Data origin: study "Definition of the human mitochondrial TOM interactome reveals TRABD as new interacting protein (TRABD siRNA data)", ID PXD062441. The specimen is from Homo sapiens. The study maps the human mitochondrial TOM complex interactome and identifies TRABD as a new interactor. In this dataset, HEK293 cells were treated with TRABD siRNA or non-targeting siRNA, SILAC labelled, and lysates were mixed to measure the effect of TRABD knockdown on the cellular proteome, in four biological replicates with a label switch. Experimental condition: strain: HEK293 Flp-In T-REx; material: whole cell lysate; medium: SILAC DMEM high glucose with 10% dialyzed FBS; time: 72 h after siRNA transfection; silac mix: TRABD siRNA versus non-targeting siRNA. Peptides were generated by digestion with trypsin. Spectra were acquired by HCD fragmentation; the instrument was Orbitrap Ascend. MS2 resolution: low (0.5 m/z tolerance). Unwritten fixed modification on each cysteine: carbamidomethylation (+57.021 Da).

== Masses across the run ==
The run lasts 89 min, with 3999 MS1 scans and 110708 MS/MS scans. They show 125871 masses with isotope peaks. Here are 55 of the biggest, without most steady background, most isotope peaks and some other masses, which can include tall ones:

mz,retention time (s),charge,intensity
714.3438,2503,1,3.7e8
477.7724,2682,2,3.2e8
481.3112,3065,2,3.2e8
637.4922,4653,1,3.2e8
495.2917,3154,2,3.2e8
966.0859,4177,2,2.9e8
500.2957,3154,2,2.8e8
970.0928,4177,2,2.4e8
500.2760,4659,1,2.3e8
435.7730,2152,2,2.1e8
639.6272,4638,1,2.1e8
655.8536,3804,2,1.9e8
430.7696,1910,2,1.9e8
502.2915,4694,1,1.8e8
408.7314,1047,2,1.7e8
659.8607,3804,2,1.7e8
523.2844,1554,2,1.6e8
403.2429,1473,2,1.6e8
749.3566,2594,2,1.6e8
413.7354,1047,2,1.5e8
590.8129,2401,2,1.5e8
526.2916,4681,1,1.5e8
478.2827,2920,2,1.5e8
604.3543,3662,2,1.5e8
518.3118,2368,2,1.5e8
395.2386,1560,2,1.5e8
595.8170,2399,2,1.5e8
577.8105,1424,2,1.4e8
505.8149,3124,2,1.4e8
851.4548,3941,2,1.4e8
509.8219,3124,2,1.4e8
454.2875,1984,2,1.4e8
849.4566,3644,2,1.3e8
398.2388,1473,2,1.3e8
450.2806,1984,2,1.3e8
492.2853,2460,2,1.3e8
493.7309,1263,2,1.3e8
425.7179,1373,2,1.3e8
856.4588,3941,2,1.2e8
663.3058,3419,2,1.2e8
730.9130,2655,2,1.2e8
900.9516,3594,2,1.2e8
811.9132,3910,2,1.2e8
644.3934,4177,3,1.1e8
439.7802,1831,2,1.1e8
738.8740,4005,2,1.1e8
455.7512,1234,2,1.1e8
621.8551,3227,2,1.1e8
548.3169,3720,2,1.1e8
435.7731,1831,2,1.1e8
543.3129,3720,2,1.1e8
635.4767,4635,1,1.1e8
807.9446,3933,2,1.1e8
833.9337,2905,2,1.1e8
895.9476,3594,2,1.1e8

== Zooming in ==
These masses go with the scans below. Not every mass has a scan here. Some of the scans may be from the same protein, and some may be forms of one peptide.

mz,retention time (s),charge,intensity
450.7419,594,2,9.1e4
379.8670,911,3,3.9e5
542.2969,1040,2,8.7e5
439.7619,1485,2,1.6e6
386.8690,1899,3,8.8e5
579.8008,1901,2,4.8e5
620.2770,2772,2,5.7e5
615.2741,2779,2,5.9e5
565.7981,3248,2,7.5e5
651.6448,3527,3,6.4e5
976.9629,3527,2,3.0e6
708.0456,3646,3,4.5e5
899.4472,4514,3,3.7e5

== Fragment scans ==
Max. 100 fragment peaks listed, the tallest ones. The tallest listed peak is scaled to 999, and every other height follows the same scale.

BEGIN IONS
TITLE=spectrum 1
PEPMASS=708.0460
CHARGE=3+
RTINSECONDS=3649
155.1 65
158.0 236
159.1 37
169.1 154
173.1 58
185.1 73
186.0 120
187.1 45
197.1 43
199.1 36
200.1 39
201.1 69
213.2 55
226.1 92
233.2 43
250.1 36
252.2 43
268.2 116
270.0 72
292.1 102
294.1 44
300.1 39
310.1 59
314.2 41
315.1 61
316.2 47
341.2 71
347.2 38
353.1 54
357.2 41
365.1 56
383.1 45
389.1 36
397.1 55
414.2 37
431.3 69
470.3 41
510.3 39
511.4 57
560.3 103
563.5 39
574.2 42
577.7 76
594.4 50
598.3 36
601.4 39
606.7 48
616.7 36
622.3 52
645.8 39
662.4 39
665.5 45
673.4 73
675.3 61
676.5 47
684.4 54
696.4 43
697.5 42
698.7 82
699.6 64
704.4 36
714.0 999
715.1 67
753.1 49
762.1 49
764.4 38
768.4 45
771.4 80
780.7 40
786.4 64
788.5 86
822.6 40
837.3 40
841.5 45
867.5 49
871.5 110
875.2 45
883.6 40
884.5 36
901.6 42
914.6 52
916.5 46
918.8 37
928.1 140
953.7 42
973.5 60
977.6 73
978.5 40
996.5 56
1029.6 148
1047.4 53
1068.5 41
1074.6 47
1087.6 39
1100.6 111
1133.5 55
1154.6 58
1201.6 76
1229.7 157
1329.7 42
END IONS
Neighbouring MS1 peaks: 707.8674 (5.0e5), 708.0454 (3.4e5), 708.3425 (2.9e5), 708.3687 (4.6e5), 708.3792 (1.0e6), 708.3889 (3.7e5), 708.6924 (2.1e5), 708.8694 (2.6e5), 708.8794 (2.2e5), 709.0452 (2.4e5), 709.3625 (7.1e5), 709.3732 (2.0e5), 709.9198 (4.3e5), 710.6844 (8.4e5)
Interpreted peaks: y1 +K(+8) = 155.1; y2 +A = 226.1; y3 +D = 341.2; y5 +GI = 511.4; y7 +EQ = 768.4; y8 +V = 867.5; y9 +E = 996.5; y10 +H = 1133.5; y12 +PV = 1329.7; y12^2+ = 665.5; y13^2+ +P = 714.0; y14^2+ +D = 771.4; y16^2+ +SI = 871.5; y17^2+ +L = 928.1; y18^2+ +V = 977.6; b2 +AP = 169.1; b3 +V = 268.2; b7 = 696.4
ID: APVLSIDPPVHEVEQGIDAK(+8)
Confidence: 99%
Source protein: Enhancer of mRNA-decapping protein 3 (EDC3, Q96F86)

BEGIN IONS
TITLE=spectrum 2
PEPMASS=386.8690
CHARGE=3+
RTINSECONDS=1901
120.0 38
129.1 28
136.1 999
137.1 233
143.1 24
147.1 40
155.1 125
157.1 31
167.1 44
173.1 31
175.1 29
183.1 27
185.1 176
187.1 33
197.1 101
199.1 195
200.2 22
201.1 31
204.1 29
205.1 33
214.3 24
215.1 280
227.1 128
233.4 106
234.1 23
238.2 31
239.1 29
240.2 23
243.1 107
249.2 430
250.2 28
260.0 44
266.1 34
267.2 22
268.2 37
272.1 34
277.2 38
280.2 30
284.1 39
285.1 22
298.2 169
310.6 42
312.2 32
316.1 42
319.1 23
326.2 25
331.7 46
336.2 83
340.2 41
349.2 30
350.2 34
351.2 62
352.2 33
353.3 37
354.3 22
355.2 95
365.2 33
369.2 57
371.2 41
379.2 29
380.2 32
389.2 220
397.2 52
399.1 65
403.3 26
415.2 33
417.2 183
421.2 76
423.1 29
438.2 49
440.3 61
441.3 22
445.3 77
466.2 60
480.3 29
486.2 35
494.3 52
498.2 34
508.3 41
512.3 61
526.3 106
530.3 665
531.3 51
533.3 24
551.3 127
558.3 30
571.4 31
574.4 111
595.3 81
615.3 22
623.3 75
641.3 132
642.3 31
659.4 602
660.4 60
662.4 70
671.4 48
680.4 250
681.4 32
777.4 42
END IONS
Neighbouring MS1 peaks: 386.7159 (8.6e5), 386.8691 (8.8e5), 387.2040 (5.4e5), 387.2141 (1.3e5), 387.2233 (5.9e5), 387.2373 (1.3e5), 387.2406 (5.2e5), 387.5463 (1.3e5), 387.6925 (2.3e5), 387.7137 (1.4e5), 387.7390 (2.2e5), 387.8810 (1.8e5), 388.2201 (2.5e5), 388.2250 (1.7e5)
Interpreted peaks: y1 +K(+8) = 155.1; y2 +E = 284.1; y3 +L = 397.2; y3^2+ = 199.1; y5 +R(+10)V = 662.4; y8^2+ +EM(ox)Y = 551.3; b2 +GE = 187.1; b4^2+ or y4^2+ = 249.2; Y immonium = 136.1
ID: GEM(ox)YR(+10)VLEK(+8)
Confidence: 99%
Source protein: E3 ubiquitin-protein ligase SH3RF3 (SH3RF3, Q8TEJ3)

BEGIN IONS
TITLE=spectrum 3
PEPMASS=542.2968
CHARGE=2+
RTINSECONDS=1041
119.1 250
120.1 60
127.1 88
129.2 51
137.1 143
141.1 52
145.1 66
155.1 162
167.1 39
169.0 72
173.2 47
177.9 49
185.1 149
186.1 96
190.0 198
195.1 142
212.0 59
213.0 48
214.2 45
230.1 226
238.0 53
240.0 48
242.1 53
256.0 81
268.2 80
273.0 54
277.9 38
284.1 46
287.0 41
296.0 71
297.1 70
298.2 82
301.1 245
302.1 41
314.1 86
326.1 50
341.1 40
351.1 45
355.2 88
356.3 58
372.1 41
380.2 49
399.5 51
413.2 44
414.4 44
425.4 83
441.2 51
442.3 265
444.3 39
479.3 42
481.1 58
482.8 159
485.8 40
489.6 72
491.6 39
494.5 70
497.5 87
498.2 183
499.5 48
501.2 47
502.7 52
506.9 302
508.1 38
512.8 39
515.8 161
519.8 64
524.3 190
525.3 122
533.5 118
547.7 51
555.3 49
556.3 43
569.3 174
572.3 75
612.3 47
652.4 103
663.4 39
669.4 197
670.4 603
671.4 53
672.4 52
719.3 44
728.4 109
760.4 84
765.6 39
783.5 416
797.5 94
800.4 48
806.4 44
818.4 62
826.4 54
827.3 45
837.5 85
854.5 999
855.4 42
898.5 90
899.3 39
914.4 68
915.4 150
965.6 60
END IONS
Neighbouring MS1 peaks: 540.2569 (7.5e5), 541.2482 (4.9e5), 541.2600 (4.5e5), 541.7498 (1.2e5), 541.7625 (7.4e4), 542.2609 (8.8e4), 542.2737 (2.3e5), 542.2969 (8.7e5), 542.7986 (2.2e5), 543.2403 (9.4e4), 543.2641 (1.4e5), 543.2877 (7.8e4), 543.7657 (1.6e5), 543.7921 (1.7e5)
Interpreted peaks: y1 +K(+8) = 155.1; y2 +L = 268.2; y3 +S = 355.2; y4 +S = 442.3; y6 +QV = 669.4; y7 +Q = 797.5; y8 +G = 854.5; b2 +TQ = 230.1; y1-18 = 137.1; y5-17 = 524.3; y6-17 = 652.4; y9-17 = 965.6; b2-18 = 212.0; prec-18^2+ = 533.5; y8 iso1 = 855.4
ID: TQGQQVSSLK(+8)
Confidence: 99%
Source protein: Enhancer of mRNA-decapping protein 3 (EDC3, Q96F86)

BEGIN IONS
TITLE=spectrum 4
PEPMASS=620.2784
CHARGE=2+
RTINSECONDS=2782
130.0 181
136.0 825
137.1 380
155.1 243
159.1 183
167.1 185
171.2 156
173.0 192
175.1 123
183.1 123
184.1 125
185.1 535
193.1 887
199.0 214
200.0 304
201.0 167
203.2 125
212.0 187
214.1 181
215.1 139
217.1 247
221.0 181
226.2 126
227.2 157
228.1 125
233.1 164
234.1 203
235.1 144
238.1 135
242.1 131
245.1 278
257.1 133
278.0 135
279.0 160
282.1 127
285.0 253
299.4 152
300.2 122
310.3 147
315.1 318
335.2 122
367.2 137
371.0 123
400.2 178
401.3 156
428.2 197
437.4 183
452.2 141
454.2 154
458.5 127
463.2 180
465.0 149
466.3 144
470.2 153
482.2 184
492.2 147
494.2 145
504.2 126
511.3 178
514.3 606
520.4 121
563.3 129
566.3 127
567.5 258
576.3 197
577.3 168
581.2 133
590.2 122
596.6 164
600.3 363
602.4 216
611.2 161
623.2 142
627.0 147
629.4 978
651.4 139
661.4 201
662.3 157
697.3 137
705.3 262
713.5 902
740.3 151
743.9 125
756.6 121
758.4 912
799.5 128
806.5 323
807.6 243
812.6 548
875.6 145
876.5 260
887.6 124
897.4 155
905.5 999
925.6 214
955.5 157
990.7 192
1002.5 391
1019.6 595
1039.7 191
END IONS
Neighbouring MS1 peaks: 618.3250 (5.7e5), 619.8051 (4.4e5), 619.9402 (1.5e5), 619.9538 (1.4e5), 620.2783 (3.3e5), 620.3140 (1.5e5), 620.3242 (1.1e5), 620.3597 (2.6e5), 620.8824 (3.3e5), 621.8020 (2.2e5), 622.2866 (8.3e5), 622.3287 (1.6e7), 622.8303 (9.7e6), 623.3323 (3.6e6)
Interpreted peaks: y1 +R(+10) = 185.1; y2 +D = 300.2; y3 +T = 401.3; y4 +L = 514.3; y5 +D = 629.4; y5^2+ = 315.1; y6 +E = 758.4; y7 +F = 905.5; y8 +N = 1019.6; b3 +GYN = 335.2; b4 +F = 482.2; b2-18 = 203.2; a2 = 193.1; Y immonium = 136.0
ID: GYNFEDLTDR(+10)
Confidence: 99%
Source protein: WD repeat-containing protein 26 (WDR26, Q9H7D7)

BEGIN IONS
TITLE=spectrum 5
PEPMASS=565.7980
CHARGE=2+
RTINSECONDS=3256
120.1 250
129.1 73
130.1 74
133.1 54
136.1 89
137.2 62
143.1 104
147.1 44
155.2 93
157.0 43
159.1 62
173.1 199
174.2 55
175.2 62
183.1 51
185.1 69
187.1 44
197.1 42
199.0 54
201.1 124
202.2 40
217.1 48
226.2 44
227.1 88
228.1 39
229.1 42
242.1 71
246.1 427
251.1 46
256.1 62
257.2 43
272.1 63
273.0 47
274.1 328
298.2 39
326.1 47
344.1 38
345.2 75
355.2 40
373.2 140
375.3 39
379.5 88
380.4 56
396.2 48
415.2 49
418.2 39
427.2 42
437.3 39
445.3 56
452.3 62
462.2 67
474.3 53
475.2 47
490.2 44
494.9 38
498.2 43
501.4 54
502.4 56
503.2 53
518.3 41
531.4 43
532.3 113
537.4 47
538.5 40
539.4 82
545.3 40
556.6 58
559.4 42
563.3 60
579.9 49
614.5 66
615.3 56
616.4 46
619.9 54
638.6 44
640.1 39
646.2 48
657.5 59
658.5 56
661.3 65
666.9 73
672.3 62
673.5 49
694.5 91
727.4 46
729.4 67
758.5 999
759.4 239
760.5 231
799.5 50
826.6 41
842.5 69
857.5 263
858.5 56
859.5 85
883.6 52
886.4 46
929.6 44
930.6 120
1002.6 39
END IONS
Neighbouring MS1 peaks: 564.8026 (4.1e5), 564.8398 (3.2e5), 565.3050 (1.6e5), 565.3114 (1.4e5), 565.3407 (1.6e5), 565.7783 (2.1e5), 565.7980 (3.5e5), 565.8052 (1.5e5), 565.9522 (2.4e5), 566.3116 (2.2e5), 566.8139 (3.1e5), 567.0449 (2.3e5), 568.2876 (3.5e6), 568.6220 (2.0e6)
Interpreted peaks: y1 +R(+10) = 185.1; y4 +VTF = 532.3; y5 +E = 661.3; y6 +P = 758.5; y7 +V = 857.5; b2 +CL = 274.1; b3 +V = 373.2; b2-18 = 256.1; b3-18 = 355.2; b4-18 = 452.3; a1 = 133.1; a2 = 246.1; a3 = 345.2; F immonium = 120.1; y6 iso1 = 759.4; y7 iso1 = 858.5
ID: CLVPEVTFR(+10)
Confidence: 99%
Source protein: Enhancer of mRNA-decapping protein 3 (EDC3, Q96F86)

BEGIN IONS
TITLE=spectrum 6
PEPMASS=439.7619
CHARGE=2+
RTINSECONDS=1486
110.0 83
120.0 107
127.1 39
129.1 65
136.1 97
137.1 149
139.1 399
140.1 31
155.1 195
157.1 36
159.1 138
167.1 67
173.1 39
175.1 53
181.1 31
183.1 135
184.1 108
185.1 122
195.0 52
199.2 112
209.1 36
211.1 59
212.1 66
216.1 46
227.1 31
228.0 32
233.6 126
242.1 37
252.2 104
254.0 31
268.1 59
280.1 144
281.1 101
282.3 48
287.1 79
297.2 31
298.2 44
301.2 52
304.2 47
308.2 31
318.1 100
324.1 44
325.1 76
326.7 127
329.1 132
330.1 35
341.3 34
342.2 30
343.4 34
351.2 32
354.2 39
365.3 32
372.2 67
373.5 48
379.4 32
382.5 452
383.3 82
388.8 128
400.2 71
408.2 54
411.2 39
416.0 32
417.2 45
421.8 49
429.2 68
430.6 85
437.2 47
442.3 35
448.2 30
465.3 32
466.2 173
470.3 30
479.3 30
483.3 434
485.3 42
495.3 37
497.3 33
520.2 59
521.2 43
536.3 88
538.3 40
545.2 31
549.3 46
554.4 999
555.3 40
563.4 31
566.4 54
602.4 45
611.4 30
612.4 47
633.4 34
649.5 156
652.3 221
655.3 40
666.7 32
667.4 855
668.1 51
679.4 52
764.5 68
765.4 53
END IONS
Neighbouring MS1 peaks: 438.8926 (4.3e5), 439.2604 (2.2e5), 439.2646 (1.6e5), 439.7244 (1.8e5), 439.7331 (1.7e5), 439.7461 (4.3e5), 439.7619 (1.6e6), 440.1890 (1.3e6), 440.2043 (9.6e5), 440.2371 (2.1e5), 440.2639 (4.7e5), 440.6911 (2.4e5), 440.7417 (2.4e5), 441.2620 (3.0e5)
Interpreted peaks: y1 +K(+8) = 155.1; y5 = 483.3; y6 +A = 554.4; b2 +LP = 211.1; b7 = 667.4; y1-18 = 137.1; b7-18 = 649.5; a2 = 183.1; b6-18 or y6-18 = 536.3; y6 iso1 = 555.3
ID: LPNASALGK(+8)
Confidence: 99%
Source protein: Fucose-1-phosphate guanylyltransferase (FPGT, O14772)

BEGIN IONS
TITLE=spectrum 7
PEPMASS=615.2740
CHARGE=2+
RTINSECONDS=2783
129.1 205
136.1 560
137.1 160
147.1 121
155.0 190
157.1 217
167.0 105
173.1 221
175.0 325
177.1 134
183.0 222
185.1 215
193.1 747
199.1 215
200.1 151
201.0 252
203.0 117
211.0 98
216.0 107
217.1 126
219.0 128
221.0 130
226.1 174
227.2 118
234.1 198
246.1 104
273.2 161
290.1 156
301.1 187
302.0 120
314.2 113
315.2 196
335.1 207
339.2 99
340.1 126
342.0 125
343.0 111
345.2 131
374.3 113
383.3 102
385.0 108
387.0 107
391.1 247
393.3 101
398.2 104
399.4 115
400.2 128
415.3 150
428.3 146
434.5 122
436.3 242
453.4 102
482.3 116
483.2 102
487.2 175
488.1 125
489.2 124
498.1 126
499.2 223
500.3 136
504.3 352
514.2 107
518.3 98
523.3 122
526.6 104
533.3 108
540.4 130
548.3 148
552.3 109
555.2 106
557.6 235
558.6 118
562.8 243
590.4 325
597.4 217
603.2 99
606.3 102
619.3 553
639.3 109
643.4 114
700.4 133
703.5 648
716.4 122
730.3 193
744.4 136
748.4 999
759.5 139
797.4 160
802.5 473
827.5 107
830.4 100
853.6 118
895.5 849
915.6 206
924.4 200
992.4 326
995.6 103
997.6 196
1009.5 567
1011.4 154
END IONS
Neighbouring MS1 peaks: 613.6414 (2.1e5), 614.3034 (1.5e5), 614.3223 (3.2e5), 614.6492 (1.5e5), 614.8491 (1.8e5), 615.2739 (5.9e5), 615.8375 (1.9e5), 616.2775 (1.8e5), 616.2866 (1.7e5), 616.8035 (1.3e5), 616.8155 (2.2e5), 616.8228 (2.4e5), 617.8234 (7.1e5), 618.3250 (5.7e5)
Against scan 4, this peptide measures about 10.01 Da lighter. The peaks in common include scan 4's b3 and b4. Moved by the same mass: scan 4's y1 to 175.0, y2 to 290.1, y3 to 391.1, y4 to 504.3, y5 to 619.3.
Interpreted peaks: y1 +R = 175.0; y2 +D = 290.1; y3 +T = 391.1; y4 +L = 504.3; y5 +D = 619.3; y6 +E = 748.4; y7 +F = 895.5; y8 +N = 1009.5; b2 +GY = 221.0; b3 +N = 335.1; b4 +F = 482.3; y1-18 = 157.1; b2-18 = 203.0; a2 = 193.1; prec-18^2+ = 606.3; Y immonium = 136.1
ID: GYNFEDLTDR
Confidence: 99%
Source protein: WD repeat-containing protein 26 (WDR26, Q9H7D7)

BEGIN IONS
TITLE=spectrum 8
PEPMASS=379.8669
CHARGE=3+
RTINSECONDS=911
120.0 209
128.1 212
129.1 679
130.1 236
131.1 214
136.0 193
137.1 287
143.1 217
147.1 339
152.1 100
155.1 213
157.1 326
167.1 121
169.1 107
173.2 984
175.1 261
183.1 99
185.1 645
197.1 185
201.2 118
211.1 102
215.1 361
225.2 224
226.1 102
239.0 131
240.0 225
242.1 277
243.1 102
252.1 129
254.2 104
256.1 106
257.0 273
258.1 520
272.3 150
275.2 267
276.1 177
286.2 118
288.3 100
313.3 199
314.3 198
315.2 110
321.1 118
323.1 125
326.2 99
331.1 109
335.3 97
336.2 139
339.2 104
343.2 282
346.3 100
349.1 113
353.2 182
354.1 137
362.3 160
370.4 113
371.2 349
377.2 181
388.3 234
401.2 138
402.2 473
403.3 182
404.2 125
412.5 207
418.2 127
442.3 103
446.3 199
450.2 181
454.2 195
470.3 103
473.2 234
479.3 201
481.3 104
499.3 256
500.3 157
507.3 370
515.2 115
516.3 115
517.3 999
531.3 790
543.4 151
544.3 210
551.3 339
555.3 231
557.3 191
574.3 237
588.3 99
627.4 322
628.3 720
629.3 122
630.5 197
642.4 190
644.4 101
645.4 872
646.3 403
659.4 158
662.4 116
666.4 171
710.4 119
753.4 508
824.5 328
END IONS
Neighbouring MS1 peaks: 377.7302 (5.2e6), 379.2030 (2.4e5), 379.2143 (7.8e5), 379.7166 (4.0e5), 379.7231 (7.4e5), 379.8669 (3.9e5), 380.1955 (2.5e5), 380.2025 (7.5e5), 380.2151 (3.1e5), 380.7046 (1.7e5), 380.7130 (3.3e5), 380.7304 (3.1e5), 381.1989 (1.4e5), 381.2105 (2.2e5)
Interpreted peaks: y1 +R(+10) = 185.1; y2 +Q = 313.3; y2^2+ = 157.1; y3 +H = 450.2; y4 +T = 551.3; y5 +D = 666.4; y6 +S = 753.4; y6^2+ = 377.2; y7 +A = 824.5; b2 +TV = 201.2; a2 = 173.2
ID: TVLASDTHQR(+10)
Confidence: 99%
Source protein: WD repeat-containing protein 26 (WDR26, Q9H7D7)

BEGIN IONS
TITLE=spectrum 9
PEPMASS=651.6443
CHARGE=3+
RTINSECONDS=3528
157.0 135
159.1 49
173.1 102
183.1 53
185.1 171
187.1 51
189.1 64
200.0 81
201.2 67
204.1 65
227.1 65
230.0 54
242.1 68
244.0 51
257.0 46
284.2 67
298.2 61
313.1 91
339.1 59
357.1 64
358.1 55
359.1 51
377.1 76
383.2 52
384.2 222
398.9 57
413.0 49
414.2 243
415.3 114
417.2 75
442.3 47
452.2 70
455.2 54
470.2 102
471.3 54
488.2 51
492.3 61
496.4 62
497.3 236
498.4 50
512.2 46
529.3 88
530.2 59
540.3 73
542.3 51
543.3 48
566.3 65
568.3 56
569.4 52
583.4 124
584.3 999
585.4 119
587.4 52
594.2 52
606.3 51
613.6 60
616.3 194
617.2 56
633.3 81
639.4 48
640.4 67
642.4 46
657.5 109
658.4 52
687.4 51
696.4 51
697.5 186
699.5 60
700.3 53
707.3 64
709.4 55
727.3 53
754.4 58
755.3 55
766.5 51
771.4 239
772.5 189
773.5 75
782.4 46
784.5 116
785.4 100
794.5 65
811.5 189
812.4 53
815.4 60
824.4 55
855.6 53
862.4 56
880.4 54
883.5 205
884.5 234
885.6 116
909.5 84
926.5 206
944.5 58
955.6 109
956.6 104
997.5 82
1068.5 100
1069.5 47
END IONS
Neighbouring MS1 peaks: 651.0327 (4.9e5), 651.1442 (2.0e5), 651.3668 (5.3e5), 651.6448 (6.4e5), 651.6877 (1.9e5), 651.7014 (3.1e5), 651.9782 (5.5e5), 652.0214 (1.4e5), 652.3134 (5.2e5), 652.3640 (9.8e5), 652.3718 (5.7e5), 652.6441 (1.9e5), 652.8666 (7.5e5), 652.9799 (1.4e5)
Interpreted peaks: y1 +R(+10) = 185.1; y2 +Q = 313.1; y2^2+ = 157.0; y3 +A = 384.2; y4 +L = 497.3; y5 +S = 584.3; y6 +I = 697.5; y7 +N = 811.5; y8 +D = 926.5; b2 +TS = 189.1; b4 +ID = 417.2; b5 +A = 488.2; b8 +YDN = 880.4; y5-18 = 566.3; y7-17 = 794.5; b3-18 = 284.2; b5-18 = 470.2; b6-18 = 633.3; y4 iso1 = 498.4; y5 iso1 = 585.4; y7 iso1 = 812.4
ID: TSIDAYDNFDNISLAQR(+10)
Confidence: 99%
Source protein: Clathrin heavy chain 1 (CLTC, Q00610)

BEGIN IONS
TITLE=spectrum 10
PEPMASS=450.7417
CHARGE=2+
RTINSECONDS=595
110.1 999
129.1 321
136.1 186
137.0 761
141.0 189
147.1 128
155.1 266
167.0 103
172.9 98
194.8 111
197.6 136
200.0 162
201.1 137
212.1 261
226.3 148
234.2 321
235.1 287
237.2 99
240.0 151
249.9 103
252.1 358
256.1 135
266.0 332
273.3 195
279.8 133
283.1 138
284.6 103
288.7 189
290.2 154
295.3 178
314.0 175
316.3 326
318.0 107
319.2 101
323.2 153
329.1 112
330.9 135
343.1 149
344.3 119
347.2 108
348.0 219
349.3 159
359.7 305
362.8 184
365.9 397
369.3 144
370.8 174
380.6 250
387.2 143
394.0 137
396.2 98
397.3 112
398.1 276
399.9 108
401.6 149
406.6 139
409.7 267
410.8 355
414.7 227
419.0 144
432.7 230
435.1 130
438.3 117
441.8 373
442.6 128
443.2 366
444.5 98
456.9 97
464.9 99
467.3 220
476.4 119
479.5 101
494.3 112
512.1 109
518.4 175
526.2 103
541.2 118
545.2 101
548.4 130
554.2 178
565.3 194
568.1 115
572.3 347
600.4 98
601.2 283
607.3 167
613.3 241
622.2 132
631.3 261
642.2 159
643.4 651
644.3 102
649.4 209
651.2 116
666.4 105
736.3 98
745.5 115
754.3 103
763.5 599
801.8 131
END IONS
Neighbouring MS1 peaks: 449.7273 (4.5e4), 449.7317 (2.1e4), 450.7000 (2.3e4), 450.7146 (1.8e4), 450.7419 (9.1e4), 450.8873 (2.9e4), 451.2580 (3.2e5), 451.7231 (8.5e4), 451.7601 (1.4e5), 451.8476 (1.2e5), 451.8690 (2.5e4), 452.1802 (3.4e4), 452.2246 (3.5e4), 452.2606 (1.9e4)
Interpreted peaks: y1 +K(+8) = 155.1; y2 +P = 252.1; y6 = 666.4; y7 +P = 763.5; y1-18 = 137.0; y2-18 = 234.2; prec-18^2+ = 441.8
ID: HPNQATPK(+8)
Confidence: 99%
Source protein: Enhancer of mRNA-decapping protein 3 (EDC3, Q96F86)

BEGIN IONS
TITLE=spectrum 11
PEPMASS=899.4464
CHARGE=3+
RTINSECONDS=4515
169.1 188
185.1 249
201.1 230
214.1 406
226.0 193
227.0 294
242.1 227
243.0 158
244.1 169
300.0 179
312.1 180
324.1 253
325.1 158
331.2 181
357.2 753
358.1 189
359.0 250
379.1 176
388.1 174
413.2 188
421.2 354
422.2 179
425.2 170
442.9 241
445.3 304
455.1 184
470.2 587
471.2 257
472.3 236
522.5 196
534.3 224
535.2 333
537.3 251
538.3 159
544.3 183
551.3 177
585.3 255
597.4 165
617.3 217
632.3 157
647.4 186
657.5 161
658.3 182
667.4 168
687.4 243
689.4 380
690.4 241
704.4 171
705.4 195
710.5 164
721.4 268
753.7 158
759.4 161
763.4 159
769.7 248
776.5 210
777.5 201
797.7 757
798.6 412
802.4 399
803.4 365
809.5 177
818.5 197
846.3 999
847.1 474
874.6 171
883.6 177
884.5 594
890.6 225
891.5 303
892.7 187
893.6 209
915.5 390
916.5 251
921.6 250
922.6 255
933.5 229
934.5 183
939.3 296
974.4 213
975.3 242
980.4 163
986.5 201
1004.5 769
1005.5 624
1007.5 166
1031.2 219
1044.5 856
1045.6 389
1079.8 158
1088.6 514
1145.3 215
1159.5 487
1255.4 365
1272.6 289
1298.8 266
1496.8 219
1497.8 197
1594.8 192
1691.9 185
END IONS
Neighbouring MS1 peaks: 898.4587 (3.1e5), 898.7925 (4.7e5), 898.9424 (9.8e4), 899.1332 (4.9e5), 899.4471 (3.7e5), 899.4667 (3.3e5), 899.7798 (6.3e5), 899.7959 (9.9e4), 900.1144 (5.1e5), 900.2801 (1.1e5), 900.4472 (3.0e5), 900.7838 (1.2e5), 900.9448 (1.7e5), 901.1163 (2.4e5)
Interpreted peaks: y1 +R(+10) = 185.1; y3 +FL = 445.3; y4 +V = 544.3; y5 +N = 658.3; y7 +PE = 884.5; y7^2+ = 442.9; y8 +C = 1044.5; y9 +D = 1159.5; y10 +L = 1272.6; b7 = 710.5; b14^2+ = 769.7; a2 = 201.1; prec-18^3+ = 893.6; y8 iso1 = 1045.6
ID: DLPTSPVDLVINCLDCPENVFLR(+10)
Confidence: 90%
Source protein: Enhancer of mRNA-decapping protein 3 (EDC3, Q96F86)

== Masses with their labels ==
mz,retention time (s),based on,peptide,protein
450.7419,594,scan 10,HPNQATPK(+8),EDC3
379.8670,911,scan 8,TVLASDTHQR(+10),WDR26
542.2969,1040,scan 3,TQGQQVSSLK(+8),EDC3
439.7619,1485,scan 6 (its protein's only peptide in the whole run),LPNASALGK(+8),FPGT (rests on one peptide)
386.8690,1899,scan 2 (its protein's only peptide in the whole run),GEM(ox)YR(+10)VLEK(+8),SH3RF3 (rests on one peptide)
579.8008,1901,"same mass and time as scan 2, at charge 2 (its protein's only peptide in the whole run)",GEM(ox)YR(+10)VLEK(+8),SH3RF3 (rests on one peptide)
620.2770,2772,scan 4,GYNFEDLTDR(+10),WDR26
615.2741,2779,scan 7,GYNFEDLTDR,WDR26
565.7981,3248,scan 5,CLVPEVTFR(+10),EDC3
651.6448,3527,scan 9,TSIDAYDNFDNISLAQR(+10),CLTC
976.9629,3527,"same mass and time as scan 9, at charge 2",TSIDAYDNFDNISLAQR(+10),CLTC
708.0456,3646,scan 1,APVLSIDPPVHEVEQGIDAK(+8),EDC3
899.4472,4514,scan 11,DLPTSPVDLVINCLDCPENVFLR(+10),EDC3

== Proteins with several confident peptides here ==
- Scans 1, 3, 5, 10 and 11: 5 peptides of Enhancer of mRNA-decapping protein 3 (EDC3, Q96F86). These scans cover residues 47-55, 168-175, 388-420 and 437-456 of its 508 residues.
- Scans 4, 7 and 8: 2 peptides of WD repeat-containing protein 26 (WDR26, Q9H7D7). These scans cover residues 499-508 and 511-520 of its 661 residues.